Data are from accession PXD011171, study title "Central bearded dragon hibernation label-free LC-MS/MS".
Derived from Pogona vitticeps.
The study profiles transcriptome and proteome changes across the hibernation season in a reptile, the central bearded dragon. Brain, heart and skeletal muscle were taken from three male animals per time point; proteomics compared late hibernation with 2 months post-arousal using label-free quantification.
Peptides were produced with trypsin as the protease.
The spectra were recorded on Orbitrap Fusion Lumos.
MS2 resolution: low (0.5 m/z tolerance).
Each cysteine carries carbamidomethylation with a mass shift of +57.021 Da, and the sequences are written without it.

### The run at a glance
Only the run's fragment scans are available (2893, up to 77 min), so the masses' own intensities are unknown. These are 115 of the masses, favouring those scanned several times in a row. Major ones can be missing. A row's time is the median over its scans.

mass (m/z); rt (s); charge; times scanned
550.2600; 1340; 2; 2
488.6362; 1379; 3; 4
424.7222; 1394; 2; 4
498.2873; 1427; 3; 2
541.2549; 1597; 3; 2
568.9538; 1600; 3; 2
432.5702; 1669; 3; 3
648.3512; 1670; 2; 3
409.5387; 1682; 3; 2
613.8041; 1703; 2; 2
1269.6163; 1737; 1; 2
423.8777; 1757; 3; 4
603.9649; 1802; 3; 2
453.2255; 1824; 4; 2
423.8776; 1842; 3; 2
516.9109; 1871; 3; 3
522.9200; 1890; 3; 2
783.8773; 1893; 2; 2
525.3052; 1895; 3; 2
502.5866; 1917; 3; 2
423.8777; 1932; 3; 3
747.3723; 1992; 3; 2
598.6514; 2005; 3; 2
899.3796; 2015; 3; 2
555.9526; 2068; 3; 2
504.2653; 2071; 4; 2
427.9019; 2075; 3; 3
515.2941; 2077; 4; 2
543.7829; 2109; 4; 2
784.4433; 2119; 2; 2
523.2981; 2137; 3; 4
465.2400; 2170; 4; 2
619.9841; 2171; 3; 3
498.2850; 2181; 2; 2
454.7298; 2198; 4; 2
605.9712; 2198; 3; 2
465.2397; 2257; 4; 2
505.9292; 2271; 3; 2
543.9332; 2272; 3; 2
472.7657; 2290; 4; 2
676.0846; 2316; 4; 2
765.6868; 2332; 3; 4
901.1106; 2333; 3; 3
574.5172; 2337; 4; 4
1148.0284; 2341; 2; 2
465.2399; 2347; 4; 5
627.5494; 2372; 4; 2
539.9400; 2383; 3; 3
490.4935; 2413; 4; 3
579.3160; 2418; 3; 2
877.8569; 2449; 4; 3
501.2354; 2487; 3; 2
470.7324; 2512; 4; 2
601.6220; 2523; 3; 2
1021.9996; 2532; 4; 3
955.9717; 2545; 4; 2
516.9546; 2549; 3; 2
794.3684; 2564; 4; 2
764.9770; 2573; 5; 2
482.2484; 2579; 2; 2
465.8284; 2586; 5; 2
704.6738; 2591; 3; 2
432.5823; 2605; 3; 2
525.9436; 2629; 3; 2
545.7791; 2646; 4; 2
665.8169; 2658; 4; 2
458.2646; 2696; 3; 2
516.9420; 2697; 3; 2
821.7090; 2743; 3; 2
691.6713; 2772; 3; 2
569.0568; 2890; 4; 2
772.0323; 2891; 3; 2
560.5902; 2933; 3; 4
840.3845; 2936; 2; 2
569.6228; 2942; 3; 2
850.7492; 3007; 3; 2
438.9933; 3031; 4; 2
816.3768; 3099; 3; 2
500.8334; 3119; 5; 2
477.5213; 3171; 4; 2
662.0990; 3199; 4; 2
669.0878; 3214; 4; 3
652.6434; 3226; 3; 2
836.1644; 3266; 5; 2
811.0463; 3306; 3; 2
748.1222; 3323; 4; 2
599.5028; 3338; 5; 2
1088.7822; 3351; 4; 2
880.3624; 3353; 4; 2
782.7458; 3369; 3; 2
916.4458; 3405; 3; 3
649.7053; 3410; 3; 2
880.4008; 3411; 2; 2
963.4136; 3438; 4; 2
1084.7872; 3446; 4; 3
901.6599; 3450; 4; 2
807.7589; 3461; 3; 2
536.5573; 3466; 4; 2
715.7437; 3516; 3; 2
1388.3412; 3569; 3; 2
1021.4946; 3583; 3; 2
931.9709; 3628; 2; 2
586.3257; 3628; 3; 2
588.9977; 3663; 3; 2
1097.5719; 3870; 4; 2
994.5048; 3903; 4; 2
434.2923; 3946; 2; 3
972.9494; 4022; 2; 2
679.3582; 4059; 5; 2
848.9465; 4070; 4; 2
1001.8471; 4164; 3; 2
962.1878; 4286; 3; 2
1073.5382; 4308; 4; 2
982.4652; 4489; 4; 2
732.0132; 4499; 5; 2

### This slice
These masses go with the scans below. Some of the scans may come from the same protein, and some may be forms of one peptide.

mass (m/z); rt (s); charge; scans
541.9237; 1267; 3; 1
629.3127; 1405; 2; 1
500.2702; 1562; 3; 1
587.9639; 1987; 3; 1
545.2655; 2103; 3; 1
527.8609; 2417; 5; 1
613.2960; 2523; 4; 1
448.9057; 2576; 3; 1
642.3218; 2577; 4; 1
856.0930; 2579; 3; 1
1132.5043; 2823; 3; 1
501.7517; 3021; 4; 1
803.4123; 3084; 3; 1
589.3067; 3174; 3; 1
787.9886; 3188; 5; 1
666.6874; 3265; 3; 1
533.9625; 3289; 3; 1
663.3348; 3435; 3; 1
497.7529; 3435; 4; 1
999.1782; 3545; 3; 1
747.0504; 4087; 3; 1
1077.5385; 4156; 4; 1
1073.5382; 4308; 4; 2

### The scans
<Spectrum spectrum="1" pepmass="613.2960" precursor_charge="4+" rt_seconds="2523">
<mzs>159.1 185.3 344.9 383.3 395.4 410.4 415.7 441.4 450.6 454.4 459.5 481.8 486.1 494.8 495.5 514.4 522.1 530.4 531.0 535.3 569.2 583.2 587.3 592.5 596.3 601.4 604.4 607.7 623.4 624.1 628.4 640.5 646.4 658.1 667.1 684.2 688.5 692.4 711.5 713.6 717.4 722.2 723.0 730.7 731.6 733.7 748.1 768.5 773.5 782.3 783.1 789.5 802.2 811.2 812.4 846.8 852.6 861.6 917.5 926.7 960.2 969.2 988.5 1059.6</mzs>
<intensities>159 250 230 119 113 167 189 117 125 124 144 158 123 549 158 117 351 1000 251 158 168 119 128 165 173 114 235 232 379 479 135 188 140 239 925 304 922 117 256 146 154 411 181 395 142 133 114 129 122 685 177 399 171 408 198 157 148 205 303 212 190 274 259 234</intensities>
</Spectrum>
Peptide: IAVTESGATCQSWAAQTPHAHAR 0.99
Source protein: Plasminogen (LOC110087374, A0ABM5FZ67)
Peaks accounted for:
- 159.1: imm(W)
- 185.3: b2+
- 344.9: y6++
- 383.3: y3+
- 395.4: y7++
- 454.4: y4+
- 459.5: y8++
- 494.8: y9++
- 514.4: b5+
- 530.4: y10++
- 601.4: b6+
- 623.4: y11++
- 667.1: y12++
- 688.5: y6+
- 730.7: y13++
- 789.5: y7+
- 811.2: y14++
- 861.6: y15++
- 917.5: y8+
- 969.2: y18++
- 988.5: y9+
- 1059.6: y10+

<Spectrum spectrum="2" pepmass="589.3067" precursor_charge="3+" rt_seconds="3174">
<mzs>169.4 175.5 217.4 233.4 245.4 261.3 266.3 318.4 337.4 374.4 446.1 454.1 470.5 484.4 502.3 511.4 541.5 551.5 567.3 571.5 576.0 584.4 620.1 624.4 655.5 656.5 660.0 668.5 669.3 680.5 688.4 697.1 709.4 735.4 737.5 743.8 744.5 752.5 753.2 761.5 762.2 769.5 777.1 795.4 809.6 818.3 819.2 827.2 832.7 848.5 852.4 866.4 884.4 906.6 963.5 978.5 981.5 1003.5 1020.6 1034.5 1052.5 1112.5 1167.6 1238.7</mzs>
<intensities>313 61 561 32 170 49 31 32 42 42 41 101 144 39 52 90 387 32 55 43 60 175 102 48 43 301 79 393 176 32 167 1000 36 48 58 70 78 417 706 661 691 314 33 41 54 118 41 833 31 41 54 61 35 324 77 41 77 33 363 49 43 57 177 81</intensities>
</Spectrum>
Peptide: IMEGPAFNHLDAPVVR 0.99
Source protein: Pyruvate dehydrogenase E1 component subunit beta (PDHB, A0A6J0TU79)
Peaks accounted for:
- 217.4: a2+
- 245.4: b2+
- 374.4: b3+
- 454.1: y8++
- 470.5: y4+
- 541.5: y5+
- 584.4: y10++
- 620.1: y11++
- 656.5: y6+
- 668.5: y12++
- 697.1: y13++
- 752.5: y7-NH3+ or y14-H2O++
- 761.5: y14++
- 769.5: y7+
- 818.3: y15-H2O++ or y15-NH3++
- 827.2: y15++
- 906.6: y8+
- 1020.6: y9+
- 1167.6: y10+
- 1238.7: y11+

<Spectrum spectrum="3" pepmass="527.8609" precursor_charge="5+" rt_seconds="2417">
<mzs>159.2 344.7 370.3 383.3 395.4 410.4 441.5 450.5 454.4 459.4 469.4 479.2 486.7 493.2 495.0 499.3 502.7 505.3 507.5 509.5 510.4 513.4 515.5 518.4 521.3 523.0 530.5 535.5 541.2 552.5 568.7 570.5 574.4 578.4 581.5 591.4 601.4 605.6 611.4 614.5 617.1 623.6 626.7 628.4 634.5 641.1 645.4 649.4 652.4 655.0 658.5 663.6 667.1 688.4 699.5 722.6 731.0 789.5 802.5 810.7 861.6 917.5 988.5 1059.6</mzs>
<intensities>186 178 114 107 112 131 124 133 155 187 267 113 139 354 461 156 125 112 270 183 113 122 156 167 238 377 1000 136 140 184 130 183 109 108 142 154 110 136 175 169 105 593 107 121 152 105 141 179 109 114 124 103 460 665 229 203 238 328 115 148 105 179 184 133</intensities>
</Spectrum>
Compared with scan 1, this peptide measures about 185.11 Da heavier. The peaks in common include that scan's y9+, y9++, y10+, y10++, y11++, y12++, y13++ and y15++. Moved by the same mass: scan 1's b2+ to 370.3 (b4+ here), b5+ to 699.5 (b7+ here).
Peptide: GKIAVTESGATCQSWAAQTPHAHAR 0.99
Source protein: Plasminogen (LOC110087374, A0ABM5FZ67)
Peaks accounted for:
- 159.2: imm(W)
- 370.3: b4+
- 383.3: y3+
- 395.4: y7++
- 454.4: y4+
- 459.4: y8++
- 469.4: b5+
- 495.0: y9++
- 530.5: y10++
- 570.5: b6+
- 591.4: y5+
- 623.6: y11++
- 652.4: b13++
- 667.1: y12++
- 688.4: y6+
- 699.5: b7+
- 731.0: y13++
- 789.5: y7+
- 861.6: y15++
- 917.5: y8+
- 988.5: y9+
- 1059.6: y10+

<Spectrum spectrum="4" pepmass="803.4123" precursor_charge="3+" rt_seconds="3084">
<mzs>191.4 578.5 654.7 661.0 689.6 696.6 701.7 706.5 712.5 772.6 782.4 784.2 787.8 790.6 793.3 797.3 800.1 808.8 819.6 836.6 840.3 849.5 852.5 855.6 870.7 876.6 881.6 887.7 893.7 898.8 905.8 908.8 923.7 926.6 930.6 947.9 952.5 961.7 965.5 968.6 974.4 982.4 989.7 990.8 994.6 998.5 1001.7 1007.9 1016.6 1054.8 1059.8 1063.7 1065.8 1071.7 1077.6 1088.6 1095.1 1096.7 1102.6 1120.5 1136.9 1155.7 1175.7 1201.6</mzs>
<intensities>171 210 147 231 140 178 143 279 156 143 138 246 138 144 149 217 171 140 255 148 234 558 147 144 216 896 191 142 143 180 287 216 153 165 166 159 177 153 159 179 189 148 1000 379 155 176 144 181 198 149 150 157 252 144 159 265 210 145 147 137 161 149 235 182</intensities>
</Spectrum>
Peptide: AFSEDKLKEGQSVIGLQMGTNR 0.90
Source protein: Transgelin (TAGLN2, A0A6J0UBH2)
Peaks accounted for:
- 578.5: y5+
- 661.0: b12++
- 706.5: y6+
- 819.6: y7+
- 876.6: y8+
- 989.7: y9+
- 990.8: y9+ isotope
- 1071.7: y10-NH3+
- 1088.6: y10+ or b10-NH3+
- 1175.7: y11+

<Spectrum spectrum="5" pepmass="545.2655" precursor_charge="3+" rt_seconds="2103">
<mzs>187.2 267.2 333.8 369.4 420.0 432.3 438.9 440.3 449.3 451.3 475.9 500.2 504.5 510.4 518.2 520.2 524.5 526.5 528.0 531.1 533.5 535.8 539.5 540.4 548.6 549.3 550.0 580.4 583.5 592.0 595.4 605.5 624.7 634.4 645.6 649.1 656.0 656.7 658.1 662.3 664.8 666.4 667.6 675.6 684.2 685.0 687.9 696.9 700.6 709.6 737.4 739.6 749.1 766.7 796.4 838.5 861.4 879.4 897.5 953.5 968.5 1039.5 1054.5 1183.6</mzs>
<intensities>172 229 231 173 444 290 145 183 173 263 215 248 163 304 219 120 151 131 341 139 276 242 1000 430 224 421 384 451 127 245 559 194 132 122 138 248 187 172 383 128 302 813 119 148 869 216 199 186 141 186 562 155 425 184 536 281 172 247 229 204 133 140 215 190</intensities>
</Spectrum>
Peptide: HEAIETDTAAYKER 0.99
Source protein: Spectrin beta chain (SPTB, A0ABM5F7S3)
Peaks accounted for:
- 267.2: b2+
- 333.8: y5++
- 369.4: y6++
- 420.0: y7++
- 432.3: y3+
- 440.3: b8-H2O++
- 449.3: b8++
- 451.3: b4+
- 475.9: b9-H2O++
- 520.2: b10++
- 528.0: y9++
- 539.5: precursor-H2O+++
- 580.4: b5+
- 583.5: y10-H2O++
- 595.4: y4+
- 649.1: y11++
- 666.4: y5+
- 667.6: y5+ isotope
- 675.6: y12-H2O++
- 684.2: y12++
- 737.4: y6+
- 749.1: y13++
- 796.4: b7+
- 838.5: y7+
- 879.4: b8-H2O+
- 897.5: b8+
- 953.5: y8+
- 968.5: b9+
- 1039.5: b10+
- 1054.5: y9+
- 1183.6: y10+

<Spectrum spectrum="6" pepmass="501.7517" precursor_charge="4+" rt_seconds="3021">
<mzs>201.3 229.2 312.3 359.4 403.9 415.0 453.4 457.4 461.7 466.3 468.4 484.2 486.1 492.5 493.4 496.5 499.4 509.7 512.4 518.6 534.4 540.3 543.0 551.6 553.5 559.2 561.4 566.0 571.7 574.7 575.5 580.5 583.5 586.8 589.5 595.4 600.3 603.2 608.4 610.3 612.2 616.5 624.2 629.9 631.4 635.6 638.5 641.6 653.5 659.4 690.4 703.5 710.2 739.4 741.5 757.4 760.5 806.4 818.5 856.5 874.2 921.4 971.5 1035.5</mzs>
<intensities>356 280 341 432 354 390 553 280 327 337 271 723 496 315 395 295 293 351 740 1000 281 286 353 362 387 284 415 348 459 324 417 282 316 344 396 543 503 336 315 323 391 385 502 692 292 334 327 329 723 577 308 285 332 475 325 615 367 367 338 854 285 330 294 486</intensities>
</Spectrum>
Peptide: VEEKVDGVINDFM[Oxidation]TVHR 0.99
Source protein: Phospholipase A2 inhibitor alpha-like protein (LOC110083680, A0A6J0UB20)
Peaks accounted for:
- 201.3: a2+
- 229.2: b2+
- 312.3: y2+
- 512.4: y4+
- 518.6: y8++
- 574.7: y9++
- 659.4: y5+
- 710.2: y12++
- 757.4: b7+
- 806.4: y6+
- 856.5: b8+
- 921.4: y7+
- 1035.5: y8+

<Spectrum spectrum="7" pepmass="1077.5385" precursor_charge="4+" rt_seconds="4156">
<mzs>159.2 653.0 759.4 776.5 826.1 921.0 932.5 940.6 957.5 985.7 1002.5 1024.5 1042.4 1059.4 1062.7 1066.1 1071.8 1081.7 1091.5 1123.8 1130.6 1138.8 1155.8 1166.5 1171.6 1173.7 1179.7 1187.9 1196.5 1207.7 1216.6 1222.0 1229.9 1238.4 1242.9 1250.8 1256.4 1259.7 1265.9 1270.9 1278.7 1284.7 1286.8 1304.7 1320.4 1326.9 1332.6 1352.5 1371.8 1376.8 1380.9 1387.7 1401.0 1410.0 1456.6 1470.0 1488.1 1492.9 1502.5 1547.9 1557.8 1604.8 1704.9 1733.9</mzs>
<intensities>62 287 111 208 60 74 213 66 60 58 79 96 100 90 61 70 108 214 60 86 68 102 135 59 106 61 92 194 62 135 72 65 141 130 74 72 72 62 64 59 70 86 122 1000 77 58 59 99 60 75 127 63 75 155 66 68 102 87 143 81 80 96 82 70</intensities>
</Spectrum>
Peptide: SIRPMDIQTIESSVM[Oxidation]KTNNLVTVEGGWPQFGVGAEICAR 0.70 / SIRPM[Oxidation]DIQTIESSVMKTNNLVTVEGGWPQFGVGAEICAR 0.30
Too few site-determining ions to place the modification firmly.
Source protein: Pyruvate dehydrogenase E1 component subunit beta (PDHB, A0A6J0TU79)
Peaks accounted for (best match):
- 159.2: imm(W)
- 653.0: y12++
- 759.4: y7-NH3+ or b20+++
- 776.5: y7+
- 932.5: y9+
- 1024.5: b9-H2O+ or b18++
- 1062.7: y10-NH3+
- 1081.7: b19++
- 1130.6: y21++
- 1155.8: b10+
- 1187.9: b21++ or y22++
- 1207.7: y11+
- 1238.4: y23++ or b22++
- 1278.7: b23-H2O++
- 1284.7: b11+
- 1286.8: y12-H2O+
- 1304.7: y12+
- 1352.5: b24++
- 1371.8: b12+
- 1380.9: b25++
- 1502.5: b27++
- 1547.9: y14+
- 1557.8: b14+
- 1604.8: y15+
- 1704.9: b15+
- 1733.9: y16+

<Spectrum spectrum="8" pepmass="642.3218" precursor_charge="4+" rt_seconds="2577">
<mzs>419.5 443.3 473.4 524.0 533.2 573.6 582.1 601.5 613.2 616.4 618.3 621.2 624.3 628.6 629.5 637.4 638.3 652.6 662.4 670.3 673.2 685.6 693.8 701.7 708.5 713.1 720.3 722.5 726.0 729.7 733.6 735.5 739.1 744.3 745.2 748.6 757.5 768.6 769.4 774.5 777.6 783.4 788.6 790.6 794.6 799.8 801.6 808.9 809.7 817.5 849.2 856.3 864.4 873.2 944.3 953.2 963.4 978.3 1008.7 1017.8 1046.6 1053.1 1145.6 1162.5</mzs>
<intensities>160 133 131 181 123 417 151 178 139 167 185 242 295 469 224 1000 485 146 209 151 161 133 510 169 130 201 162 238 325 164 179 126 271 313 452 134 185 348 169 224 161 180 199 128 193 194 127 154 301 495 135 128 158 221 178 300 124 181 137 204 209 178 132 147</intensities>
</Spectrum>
Peptide: ALYNAECQETIQVTKPCSPKTK 0.99
Source protein: Midkine (MDK, A0A6J0U8C4)
Peaks accounted for:
- 473.4: y4+
- 524.0: y9++
- 533.2: b5+
- 573.6: y10++
- 637.4: y11++
- 662.4: b6+
- 693.8: y12++
- 720.3: y6+
- 744.3: y13++
- 808.9: y14++
- 817.5: y7+
- 873.2: y15++
- 953.2: y16++
- 1017.8: y17++
- 1046.6: y9+
- 1053.1: y18++
- 1145.6: y10+
- 1162.5: b10-H2O+

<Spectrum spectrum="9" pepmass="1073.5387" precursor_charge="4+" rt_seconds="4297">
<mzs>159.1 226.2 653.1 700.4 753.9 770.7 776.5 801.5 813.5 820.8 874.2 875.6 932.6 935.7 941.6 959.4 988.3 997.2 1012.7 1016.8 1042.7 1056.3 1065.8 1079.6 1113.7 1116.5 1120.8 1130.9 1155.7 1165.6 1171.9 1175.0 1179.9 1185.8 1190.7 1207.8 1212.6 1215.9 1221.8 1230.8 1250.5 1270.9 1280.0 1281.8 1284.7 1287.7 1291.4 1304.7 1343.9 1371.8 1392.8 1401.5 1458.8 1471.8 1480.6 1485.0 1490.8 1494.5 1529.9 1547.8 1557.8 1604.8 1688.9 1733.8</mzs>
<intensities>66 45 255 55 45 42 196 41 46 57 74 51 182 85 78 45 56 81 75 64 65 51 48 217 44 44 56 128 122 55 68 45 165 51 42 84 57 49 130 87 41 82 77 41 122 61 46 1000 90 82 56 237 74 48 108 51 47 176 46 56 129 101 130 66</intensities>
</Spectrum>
Peptide: SIRPMDIQTIESSVMKTNNLVTVEGGWPQFGVGAEICAR 0.99
Source protein: Pyruvate dehydrogenase E1 component subunit beta (PDHB, A0A6J0TU79)
Peaks accounted for:
- 159.1: imm(W)
- 653.1: y12++
- 700.4: b6+
- 776.5: y7+
- 813.5: b7+
- 875.6: y8+
- 932.6: y9+
- 941.6: b8+
- 1042.7: b9+
- 1079.6: y10+
- 1130.9: y21++
- 1155.7: b10+
- 1179.9: b21++
- 1190.7: y11-NH3+
- 1207.8: y11+
- 1270.9: b23-H2O++
- 1284.7: b11+
- 1287.7: y12-NH3+
- 1304.7: y12+
- 1371.8: b12+
- 1401.5: b26++
- 1458.8: b13+
- 1490.8: y13+
- 1494.5: b27++
- 1547.8: y14+
- 1557.8: b14+
- 1604.8: y15+
- 1688.9: b15+
- 1733.8: y16+

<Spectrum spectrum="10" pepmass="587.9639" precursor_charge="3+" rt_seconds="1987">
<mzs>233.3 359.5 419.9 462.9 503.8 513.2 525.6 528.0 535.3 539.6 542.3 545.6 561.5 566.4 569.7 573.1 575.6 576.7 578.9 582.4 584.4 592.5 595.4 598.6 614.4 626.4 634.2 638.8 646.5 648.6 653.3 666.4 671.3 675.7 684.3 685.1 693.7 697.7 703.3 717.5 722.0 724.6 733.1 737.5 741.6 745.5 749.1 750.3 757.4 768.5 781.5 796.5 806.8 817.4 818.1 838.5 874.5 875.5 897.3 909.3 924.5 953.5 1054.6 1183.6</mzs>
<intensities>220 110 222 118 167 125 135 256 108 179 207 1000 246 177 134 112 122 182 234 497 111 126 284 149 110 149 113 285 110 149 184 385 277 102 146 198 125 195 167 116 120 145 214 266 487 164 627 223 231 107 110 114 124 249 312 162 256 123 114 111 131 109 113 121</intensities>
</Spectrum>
Relative to scan 5, the neutral mass is about 128.10 Da heavier. Recurring here: that scan's y7+, y7++, y8+, y9+, y9++, y10+, y12++ and y13++. Shifted by that mass, divided by the ion's charge: scan 5's b7+ to 924.5 (b8+ here), b8++ to 513.2 (b9++ here), b10++ to 584.4 (b11++ here).
Peptide: KHEAIETDTAAYKER 0.99
Source protein: Spectrin beta chain (SPTB, A0ABM5F7S3)
Peaks accounted for:
- 419.9: y7++
- 462.9: b8++
- 513.2: b9++
- 528.0: y9++
- 545.6: y14+++
- 582.4: precursor-H2O+++
- 584.4: b11++
- 592.5: y10++
- 595.4: y4+
- 666.4: y5+
- 684.3: y12++
- 737.5: y6+
- 749.1: y13++
- 817.4: y14++
- 838.5: y7+
- 924.5: b8+
- 953.5: y8+
- 1054.6: y9+
- 1183.6: y10+

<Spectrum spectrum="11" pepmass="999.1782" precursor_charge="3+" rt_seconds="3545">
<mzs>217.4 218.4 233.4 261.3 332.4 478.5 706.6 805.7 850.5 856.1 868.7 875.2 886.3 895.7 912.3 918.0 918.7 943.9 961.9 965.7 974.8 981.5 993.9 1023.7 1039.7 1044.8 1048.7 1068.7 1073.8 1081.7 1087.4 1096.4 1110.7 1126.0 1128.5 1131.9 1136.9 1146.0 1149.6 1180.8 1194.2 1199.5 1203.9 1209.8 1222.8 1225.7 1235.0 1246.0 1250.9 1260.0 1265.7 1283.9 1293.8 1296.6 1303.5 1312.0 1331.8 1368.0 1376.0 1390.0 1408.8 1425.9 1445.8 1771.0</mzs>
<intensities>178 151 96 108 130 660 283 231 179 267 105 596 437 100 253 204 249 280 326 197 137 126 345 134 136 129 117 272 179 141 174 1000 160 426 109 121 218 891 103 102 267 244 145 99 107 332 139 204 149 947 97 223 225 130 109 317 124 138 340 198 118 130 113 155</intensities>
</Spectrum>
Compared with scan 2, this peptide measures about 1229.61 Da heavier. Moved by the same mass, divided by the ion's charge: scan 2's y5+ to 1771.0 (y17+ here), y8++ to 1068.7 (y20++ here), y10++ to 1199.5 (y22++ here), y11++ to 1235.0 (y23++ here), y13++ to 1312.0 (y25++ here).
Peptide: IMEGPAFNHLDAPVVRVTGADVPMPYAK 0.99
Source protein: Pyruvate dehydrogenase E1 component subunit beta (PDHB, A0A6J0TU79)
Peaks accounted for:
- 217.4: a2+
- 478.5: y4+
- 706.6: y6+
- 805.7: y7+
- 856.1: y24+++
- 886.3: y17++
- 918.0: y26+++
- 943.9: y18++
- 961.9: y27+++
- 965.7: b18-H2O++
- 974.8: b18++
- 1048.7: y10+
- 1068.7: y20++
- 1087.4: b21-H2O++
- 1096.4: b21++
- 1110.7: b10+
- 1126.0: y21++
- 1136.9: b22-H2O++
- 1146.0: b22++
- 1149.6: y11+
- 1194.2: b23++
- 1199.5: y22++
- 1225.7: b11+
- 1235.0: y23++
- 1250.9: b24-H2O++
- 1260.0: b24++
- 1296.6: b12+
- 1312.0: y25++
- 1376.0: y26++ or b13-H2O+
- 1390.0: b26++
- 1771.0: y17+

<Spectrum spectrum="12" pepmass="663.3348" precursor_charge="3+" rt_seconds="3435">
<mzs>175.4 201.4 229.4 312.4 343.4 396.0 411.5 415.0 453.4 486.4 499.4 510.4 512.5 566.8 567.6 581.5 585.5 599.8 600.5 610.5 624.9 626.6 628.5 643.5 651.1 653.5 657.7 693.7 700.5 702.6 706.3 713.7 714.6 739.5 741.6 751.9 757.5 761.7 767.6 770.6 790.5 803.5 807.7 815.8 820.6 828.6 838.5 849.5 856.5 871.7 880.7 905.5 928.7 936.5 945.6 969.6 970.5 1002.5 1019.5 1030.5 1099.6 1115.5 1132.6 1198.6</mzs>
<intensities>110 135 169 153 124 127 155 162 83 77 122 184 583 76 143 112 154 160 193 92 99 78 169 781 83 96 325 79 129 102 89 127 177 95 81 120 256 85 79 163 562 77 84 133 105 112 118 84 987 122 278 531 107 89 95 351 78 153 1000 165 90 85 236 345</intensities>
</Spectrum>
Relative to scan 6, this peptide measures about 16.00 Da lighter. The peaks in common include scan 6's b2+, b7+, b8+, y2+ and y4+. Shifted by that mass, divided by the ion's charge: that scan's y5+ to 643.5, y6+ to 790.5, y7+ to 905.5, y8+ to 1019.5, y8++ to 510.4.
Peptide: VEEKVDGVINDFMTVHR 0.99
Source protein: Phospholipase A2 inhibitor alpha-like protein (LOC110083680, A0A6J0UB20)
Peaks accounted for:
- 175.4: y1+
- 229.4: b2+
- 312.4: y2+
- 396.0: y6++
- 411.5: y3+
- 453.4: y7++
- 486.4: b4+
- 510.4: y8++
- 512.5: y4+
- 566.8: y9++
- 585.5: b5+
- 626.6: y5-NH3+
- 643.5: y5+
- 657.7: precursor-H2O+++
- 693.7: y12-H2O++
- 700.5: b6+
- 702.6: y12++
- 751.9: y13++
- 757.5: b7+
- 790.5: y6+
- 856.5: b8+
- 880.7: y15++
- 905.5: y7+
- 969.6: b9+
- 970.5: b9+ isotope
- 1019.5: y8+
- 1132.6: y9+
- 1198.6: b11+

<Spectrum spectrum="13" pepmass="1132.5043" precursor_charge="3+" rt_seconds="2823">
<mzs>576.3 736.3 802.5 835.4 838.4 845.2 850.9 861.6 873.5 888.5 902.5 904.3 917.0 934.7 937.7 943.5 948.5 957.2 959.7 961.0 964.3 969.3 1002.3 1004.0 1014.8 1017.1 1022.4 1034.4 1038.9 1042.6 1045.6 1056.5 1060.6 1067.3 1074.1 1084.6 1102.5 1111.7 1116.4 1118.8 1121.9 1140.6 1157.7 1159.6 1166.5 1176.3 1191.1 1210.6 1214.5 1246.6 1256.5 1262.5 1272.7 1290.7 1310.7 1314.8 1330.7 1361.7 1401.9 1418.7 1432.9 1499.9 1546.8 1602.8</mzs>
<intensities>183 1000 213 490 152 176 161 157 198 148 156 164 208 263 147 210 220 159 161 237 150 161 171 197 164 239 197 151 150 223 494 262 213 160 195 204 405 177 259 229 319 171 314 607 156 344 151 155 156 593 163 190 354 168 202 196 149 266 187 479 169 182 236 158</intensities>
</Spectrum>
Peptide: VKATELCAGNIDGGTDSCQGDSGGPLVCSEQGR 0.99
Source protein: Plasminogen (LOC110087374, A0ABM5FZ67)
Peaks accounted for:
- 576.3: y5+
- 736.3: y6+
- 802.5: b7+
- 835.4: y7+
- 873.5: b8+
- 888.5: y17-H2O++
- 902.5: a9+
- 948.5: y8+
- 1045.6: y9+
- 1084.6: y10-H2O+
- 1102.5: y10+
- 1140.6: b11-NH3+
- 1157.7: b11+
- 1159.6: y11+
- 1176.3: b24++ or y23++
- 1246.6: y12+
- 1272.7: b12+
- 1330.7: b27++
- 1361.7: y13+
- 1418.7: y14+
- 1546.8: y15+
- 1602.8: b16+

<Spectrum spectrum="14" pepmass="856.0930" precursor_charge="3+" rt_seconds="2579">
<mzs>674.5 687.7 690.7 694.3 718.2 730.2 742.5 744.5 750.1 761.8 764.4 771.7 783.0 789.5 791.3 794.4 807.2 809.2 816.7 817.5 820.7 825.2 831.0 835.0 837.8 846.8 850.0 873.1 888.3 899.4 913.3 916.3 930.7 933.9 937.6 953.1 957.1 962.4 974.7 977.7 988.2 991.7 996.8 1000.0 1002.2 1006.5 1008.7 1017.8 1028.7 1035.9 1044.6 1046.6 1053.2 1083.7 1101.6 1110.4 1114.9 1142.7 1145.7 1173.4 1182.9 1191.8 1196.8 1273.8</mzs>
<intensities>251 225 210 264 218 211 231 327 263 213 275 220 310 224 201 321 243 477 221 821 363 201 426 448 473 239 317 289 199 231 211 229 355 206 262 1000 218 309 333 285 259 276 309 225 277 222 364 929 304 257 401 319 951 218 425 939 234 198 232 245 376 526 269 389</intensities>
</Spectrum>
The same neutral mass as scan 8, at another charge and at about the same time. The peaks in common include that scan's y10+, y12++, y13++, y14++, y15++, y16++, y17++ and y18++.
Peptide: ALYNAECQETIQVTKPCSPKTK 0.99
Source protein: Midkine (MDK, A0A6J0U8C4)
Peaks accounted for:
- 694.3: y12++
- 744.5: y13++
- 809.2: y14++
- 817.5: y7+
- 873.1: y15++
- 953.1: y16++
- 1017.8: y17++
- 1046.6: y9+
- 1053.2: y18++
- 1110.4: y19++
- 1145.7: y10+
- 1191.8: y20++
- 1273.8: y11+

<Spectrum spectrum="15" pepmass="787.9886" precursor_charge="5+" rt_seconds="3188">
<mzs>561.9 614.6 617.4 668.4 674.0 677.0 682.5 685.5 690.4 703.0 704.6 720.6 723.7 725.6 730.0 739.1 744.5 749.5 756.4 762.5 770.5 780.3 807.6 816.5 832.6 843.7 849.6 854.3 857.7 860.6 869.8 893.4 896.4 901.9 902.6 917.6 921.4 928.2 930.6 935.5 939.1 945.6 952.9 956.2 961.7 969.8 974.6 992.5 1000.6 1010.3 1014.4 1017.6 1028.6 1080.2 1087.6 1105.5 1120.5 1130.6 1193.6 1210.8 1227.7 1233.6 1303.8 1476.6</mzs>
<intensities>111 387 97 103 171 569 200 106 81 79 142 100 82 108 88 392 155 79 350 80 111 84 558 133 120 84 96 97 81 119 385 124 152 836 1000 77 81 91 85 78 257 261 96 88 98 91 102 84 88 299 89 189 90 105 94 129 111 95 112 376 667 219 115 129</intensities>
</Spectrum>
Peptide: ISKTESGLECQPWGSQEPHSHGYIPLNFPEKNLR 0.90
Source protein: Plasminogen (LOC110087374, A0ABM5FZ67)
Peaks accounted for:
- 614.6: y10++
- 617.4: b11++
- 674.0: y17+++
- 756.4: y6+
- 807.6: y21+++
- 816.5: b8+
- 849.6: y14++
- 869.8: y22+++
- 901.9: y23+++
- 917.6: a9+
- 945.6: b9+
- 961.7: y16++
- 1000.6: y8-NH3+
- 1010.3: y17++
- 1017.6: y8+
- 1105.5: b10+
- 1130.6: y9+
- 1210.8: y21++
- 1227.7: y10+
- 1233.6: b11+
- 1303.8: y22++

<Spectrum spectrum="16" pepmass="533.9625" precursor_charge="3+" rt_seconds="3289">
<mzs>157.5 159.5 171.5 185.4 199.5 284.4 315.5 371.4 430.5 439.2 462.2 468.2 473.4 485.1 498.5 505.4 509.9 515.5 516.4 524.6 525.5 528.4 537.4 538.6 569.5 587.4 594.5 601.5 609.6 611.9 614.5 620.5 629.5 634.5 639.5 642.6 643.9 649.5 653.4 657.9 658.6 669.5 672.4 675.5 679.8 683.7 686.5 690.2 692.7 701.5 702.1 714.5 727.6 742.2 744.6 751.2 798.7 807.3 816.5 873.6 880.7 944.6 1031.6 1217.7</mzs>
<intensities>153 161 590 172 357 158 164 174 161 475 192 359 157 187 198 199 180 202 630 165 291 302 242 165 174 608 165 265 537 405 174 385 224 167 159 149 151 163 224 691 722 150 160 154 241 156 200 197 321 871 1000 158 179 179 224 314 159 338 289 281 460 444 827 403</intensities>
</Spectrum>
Peptide: VVSPWSAEDAKGLLK 0.99
Source protein: Pyruvate dehydrogenase E1 component subunit beta (PDHB, A0A6J0TU79)
Peaks accounted for:
- 315.5: y6++ or y9+++
- 439.2: y12+++
- 468.2: y13+++
- 516.4: y10++
- 609.6: y11++
- 614.5: b12++
- 629.5: y6+
- 657.9: y12++
- 701.5: y13++
- 727.6: b14++
- 744.6: y7+
- 751.2: y14++
- 873.6: y8+
- 944.6: y9+
- 1031.6: y10+
- 1217.7: y11+

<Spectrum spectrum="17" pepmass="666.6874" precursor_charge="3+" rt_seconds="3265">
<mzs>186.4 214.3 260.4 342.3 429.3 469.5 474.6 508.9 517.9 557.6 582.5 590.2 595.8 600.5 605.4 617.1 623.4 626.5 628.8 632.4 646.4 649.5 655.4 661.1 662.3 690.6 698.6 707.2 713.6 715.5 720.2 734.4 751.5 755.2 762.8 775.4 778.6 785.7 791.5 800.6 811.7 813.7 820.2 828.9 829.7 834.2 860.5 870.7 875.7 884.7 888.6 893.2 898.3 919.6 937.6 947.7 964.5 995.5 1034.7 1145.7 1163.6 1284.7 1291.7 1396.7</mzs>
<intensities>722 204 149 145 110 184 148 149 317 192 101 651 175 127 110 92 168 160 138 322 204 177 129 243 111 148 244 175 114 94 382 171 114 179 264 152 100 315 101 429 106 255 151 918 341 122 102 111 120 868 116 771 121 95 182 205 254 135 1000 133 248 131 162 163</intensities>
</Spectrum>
Peptide: NVQSMFKEPHGADIALLK 0.99
Source protein: Plasminogen (LOC110087374, A0ABM5FZ67)
Peaks accounted for:
- 214.3: b2+
- 342.3: b3+
- 429.3: b4+
- 469.5: y9++
- 508.9: y10-H2O++
- 517.9: y10++
- 557.6: y5+
- 582.5: y11++
- 595.8: y16+++
- 646.4: y12++
- 720.2: y13++
- 785.7: y14++
- 800.6: y8+
- 813.7: b15++
- 828.9: y15++
- 893.2: y16++
- 919.6: y9-H2O+
- 937.6: y9+
- 964.5: b8+
- 1034.7: y10+
- 1145.7: y11-H2O+
- 1163.6: y11+
- 1291.7: y12+

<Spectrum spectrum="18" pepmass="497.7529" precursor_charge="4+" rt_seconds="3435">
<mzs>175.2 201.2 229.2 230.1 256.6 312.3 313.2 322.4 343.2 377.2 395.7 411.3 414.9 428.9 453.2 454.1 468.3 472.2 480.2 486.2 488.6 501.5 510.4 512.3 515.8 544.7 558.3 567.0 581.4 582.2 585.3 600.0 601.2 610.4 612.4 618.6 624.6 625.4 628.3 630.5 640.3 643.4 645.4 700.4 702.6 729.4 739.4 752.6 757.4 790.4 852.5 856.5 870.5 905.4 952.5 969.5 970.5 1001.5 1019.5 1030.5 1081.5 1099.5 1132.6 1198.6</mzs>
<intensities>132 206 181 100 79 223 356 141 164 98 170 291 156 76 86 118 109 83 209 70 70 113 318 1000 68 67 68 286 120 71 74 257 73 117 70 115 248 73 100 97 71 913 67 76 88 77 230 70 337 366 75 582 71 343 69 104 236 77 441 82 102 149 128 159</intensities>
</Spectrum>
Same neutral mass as scan 12, at another charge and at about the same time. Shared peaks include that scan's y6++, y7+, y7++, y8+, y8++, y9+, y9++ and y12++.
Peptide: VEEKVDGVINDFMTVHR 0.99
Source protein: Phospholipase A2 inhibitor alpha-like protein (LOC110083680, A0A6J0UB20)
Peaks accounted for:
- 175.2: y1+
- 201.2: a2+
- 229.2: b2+
- 256.6: y4++
- 312.3: y2+
- 322.4: y5++
- 395.7: y6++
- 411.3: y3+
- 428.9: b8++
- 453.2: y7++
- 468.3: b4-H2O+
- 486.2: b4+
- 510.4: y8++
- 512.3: y4+
- 544.7: y14+++
- 567.0: y9++
- 585.3: b5+
- 600.0: b11++
- 630.5: y16+++
- 643.4: y5+
- 700.4: b6+
- 702.6: y12++
- 729.4: a7+
- 757.4: b7+
- 790.4: y6+
- 856.5: b8+
- 905.4: y7+
- 952.5: b9-NH3+
- 969.5: b9+
- 1001.5: y8-H2O+
- 1019.5: y8+
- 1132.6: y9+
- 1198.6: b11+

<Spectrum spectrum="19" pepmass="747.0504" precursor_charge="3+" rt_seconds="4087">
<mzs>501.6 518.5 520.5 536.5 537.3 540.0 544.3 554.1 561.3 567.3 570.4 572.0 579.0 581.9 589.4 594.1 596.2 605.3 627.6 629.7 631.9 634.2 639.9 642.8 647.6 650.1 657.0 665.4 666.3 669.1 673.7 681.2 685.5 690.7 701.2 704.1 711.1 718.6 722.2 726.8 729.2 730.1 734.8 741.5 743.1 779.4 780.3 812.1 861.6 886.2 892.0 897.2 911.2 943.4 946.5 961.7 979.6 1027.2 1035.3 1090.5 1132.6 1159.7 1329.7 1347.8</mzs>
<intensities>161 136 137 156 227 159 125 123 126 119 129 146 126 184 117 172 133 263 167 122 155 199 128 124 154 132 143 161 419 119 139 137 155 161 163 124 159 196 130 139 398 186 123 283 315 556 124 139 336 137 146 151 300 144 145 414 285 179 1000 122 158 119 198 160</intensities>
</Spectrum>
Peptide: AVFTVVRDDEQSILEQFSR 0.99
Source protein: PALM2-AKAP2 fusion protein isoform X1 (PALM2AKAP2, A0A6J0TGT0)
Peaks accounted for:
- 537.3: y4+
- 589.4: a6+
- 665.4: b12-H2O++
- 666.3: y5+
- 779.4: y6+
- 780.3: y6+ isotope
- 812.1: y13++
- 861.6: y14++
- 911.2: y15++
- 961.7: y16++
- 979.6: y8+
- 1035.3: y17++
- 1132.6: b10+
- 1329.7: b12-H2O+
- 1347.8: b12+

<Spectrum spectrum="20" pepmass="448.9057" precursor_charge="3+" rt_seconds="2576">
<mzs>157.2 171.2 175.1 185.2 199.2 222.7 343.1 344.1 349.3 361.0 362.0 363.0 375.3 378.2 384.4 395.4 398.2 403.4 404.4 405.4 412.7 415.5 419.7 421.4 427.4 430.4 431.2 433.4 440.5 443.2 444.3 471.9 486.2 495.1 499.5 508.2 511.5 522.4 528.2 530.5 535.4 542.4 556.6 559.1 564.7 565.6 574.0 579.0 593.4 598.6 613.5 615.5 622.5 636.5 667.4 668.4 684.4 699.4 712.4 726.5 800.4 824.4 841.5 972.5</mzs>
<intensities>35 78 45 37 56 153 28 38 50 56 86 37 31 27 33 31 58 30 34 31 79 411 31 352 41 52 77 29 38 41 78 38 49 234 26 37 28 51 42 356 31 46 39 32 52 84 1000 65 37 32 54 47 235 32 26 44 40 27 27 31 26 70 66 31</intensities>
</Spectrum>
Peptide: TPSAFPNADLRR 0.99
Source protein: Plasminogen (LOC110087374, A0ABM5FZ67)
Peaks accounted for:
- 171.2: a2+
- 175.1: y1+
- 199.2: b2+
- 222.7: y3++
- 415.5: y11+++
- 421.4: y7++
- 444.3: y3+
- 495.1: y8++
- 530.5: y9++
- 574.0: y10++
- 622.5: y11++
- 841.5: y7+

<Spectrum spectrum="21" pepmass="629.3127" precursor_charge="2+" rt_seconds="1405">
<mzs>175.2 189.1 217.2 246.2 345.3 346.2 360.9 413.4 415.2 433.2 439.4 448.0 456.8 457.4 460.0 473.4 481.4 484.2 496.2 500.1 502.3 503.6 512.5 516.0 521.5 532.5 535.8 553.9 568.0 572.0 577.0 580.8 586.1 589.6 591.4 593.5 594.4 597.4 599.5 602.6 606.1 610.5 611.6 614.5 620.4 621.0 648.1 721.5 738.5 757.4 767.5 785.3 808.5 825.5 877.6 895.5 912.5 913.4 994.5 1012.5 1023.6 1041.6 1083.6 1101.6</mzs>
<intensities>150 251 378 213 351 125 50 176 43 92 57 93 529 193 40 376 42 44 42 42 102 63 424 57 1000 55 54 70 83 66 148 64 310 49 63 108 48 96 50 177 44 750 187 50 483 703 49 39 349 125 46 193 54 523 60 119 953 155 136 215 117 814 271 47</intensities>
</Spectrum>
Peptide: SEESSQHKVAR 0.99
Source protein: Spectrin beta chain (SPTB, A0ABM5F7S3)
Peaks accounted for:
- 175.2: y1+
- 189.1: a2+
- 217.2: b2+
- 246.2: y2+
- 345.3: y3+
- 346.2: b3+
- 413.4: y7++
- 415.2: b4-H2O+
- 433.2: b4+
- 448.0: y8-H2O++
- 456.8: y8++
- 473.4: y4+
- 502.3: b5-H2O+
- 521.5: y9++
- 577.0: y10-H2O++
- 586.1: y10++
- 610.5: y5+
- 611.6: y5+ isotope
- 620.4: precursor-H2O++
- 648.1: b6+
- 721.5: y6-NH3+
- 738.5: y6+
- 757.4: a7+
- 767.5: b7-H2O+
- 785.3: b7+
- 808.5: y7-NH3+
- 825.5: y7+
- 895.5: b8-H2O+ or y8-NH3+
- 912.5: y8+
- 913.4: b8+
- 994.5: b9-H2O+
- 1012.5: b9+
- 1023.6: y9-H2O+
- 1041.6: y9+
- 1083.6: b10+

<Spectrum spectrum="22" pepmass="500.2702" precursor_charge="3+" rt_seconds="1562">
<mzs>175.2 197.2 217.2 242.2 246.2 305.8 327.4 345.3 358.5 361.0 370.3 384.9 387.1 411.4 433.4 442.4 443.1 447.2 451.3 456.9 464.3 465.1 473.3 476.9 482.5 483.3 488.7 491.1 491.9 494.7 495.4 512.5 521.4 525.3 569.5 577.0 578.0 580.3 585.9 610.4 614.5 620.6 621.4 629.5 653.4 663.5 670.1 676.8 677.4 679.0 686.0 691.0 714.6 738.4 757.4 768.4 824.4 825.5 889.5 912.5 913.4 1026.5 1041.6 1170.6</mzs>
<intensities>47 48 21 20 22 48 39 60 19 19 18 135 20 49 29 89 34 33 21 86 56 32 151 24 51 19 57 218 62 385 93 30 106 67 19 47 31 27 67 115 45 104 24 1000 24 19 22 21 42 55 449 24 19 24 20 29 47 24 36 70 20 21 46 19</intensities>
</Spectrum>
Against scan 21, the neutral mass is about 241.18 Da heavier. The peaks in common include that scan's y4+, y5+, y6+, y8+, y8++, y9+, y9++ and y10++. Shifted by that mass: scan 21's b6+ to 889.5 (b8+ here), b7+ to 1026.5 (b9+ here).
Peptide: KISEESSQHKVAR 0.99
Source protein: Spectrin beta chain (SPTB, A0ABM5F7S3)
Peaks accounted for:
- 175.2: y1+
- 242.2: b2+
- 246.2: y2+
- 305.8: y5++
- 345.3: y3+
- 442.4: b12+++
- 456.9: y8++
- 473.3: y4+
- 494.7: precursor-H2O+++
- 521.4: y9++
- 585.9: y10++
- 610.4: y5+
- 620.6: y11-H2O++
- 629.5: y11++
- 686.0: y12++
- 738.4: y6+
- 889.5: b8+
- 912.5: y8+
- 913.4: y8+ isotope
- 1026.5: b9+
- 1041.6: y9+
- 1170.6: y10+

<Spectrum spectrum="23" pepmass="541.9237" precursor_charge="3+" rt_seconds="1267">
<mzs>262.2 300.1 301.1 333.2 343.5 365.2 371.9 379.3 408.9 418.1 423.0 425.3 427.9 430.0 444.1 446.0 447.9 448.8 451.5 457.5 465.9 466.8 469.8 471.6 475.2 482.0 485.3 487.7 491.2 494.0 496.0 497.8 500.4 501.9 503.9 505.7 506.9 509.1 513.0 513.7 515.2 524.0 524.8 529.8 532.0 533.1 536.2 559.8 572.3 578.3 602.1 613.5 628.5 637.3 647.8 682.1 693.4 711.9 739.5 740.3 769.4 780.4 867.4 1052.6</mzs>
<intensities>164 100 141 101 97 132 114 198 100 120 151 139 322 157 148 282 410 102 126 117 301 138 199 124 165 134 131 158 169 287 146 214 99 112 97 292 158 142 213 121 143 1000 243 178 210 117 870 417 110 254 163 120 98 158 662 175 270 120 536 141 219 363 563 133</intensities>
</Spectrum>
Peptide: SGGKGGKGGASSDSSAADK 0.99
Source protein: Peptidyl-prolyl cis-trans isomerase (PIN4, A0A6J0UI29)
Peaks accounted for:
- 262.2: y2+
- 333.2: y3+
- 379.3: b10++
- 423.0: b11++
- 469.8: y10++
- 491.2: y5+
- 524.0: b13++
- 536.2: precursor-H2O+++
- 572.3: b7+
- 578.3: y6+
- 647.8: y15++
- 682.1: b17++
- 693.4: y7+
- 711.9: y16++
- 739.5: b18++
- 780.4: y8+
- 867.4: y9+
- 1052.6: y12+

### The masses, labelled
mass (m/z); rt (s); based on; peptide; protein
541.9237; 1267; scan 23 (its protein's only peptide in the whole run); SGGKGGKGGASSDSSAADK; PIN4 (rests on one peptide)
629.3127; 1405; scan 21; SEESSQHKVAR; SPTB
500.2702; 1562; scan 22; KISEESSQHKVAR; SPTB
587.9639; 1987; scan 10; KHEAIETDTAAYKER; SPTB
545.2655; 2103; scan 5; HEAIETDTAAYKER; SPTB
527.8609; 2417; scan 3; GKIAVTESGATCQSWAAQTPHAHAR; Plasminogen (A0ABM5FZ67)
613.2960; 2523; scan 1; IAVTESGATCQSWAAQTPHAHAR; Plasminogen (A0ABM5FZ67)
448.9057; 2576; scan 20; TPSAFPNADLRR; Plasminogen (A0ABM5FZ67)
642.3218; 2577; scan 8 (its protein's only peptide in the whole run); ALYNAECQETIQVTKPCSPKTK; MDK (rests on one peptide)
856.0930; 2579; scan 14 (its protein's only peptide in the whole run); ALYNAECQETIQVTKPCSPKTK; MDK (rests on one peptide)
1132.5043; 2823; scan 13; VKATELCAGNIDGGTDSCQGDSGGPLVCSEQGR; Plasminogen (A0ABM5FZ67)
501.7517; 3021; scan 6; VEEKVDGVINDFM[Oxidation]TVHR; Phospholipase A2 inhibitor alpha-like protein (A0A6J0UB20)
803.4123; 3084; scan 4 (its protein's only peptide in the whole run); AFSEDKLKEGQSVIGLQMGTNR; TAGLN2 (rests on one peptide)
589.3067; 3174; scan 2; IMEGPAFNHLDAPVVR; PDHB
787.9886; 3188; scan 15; ISKTESGLECQPWGSQEPHSHGYIPLNFPEKNLR; Plasminogen (A0ABM5FZ67)
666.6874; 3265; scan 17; NVQSMFKEPHGADIALLK; Plasminogen (A0ABM5FZ67)
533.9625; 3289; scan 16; VVSPWSAEDAKGLLK; PDHB
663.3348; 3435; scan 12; VEEKVDGVINDFMTVHR; Phospholipase A2 inhibitor alpha-like protein (A0A6J0UB20)
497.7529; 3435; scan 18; VEEKVDGVINDFMTVHR; Phospholipase A2 inhibitor alpha-like protein (A0A6J0UB20)
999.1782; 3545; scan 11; IMEGPAFNHLDAPVVRVTGADVPMPYAK; PDHB
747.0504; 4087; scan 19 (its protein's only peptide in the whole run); AVFTVVRDDEQSILEQFSR; PALM2AKAP2 (rests on one peptide)
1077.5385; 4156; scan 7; SIRPMDIQTIESSVM[Oxidation]KTNNLVTVEGGWPQFGVGAEICAR (site uncertain); PDHB
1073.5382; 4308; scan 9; SIRPMDIQTIESSVMKTNNLVTVEGGWPQFGVGAEICAR; PDHB

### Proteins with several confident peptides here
- Scans 1, 3, 13, 15, 17 and 20: 6 peptides of Plasminogen (LOC110087374, A0ABM5FZ67). These scans cover residues 197-230, 285-309, 407-418, 655-672 and 741-773 of its 812 residues.
- Scans 2, 7, 9, 11 and 16: 4 peptides of Pyruvate dehydrogenase E1 component subunit beta (PDHB, A0A6J0TU79). These scans cover residues 182-196 and 278-344 of its 367 residues.
- Scans 5, 10, 21 and 22: 4 peptides of Spectrin beta chain (SPTB, A0ABM5F7S3). These scans cover residues 463-477 and 2084-2096 of its 2355 residues.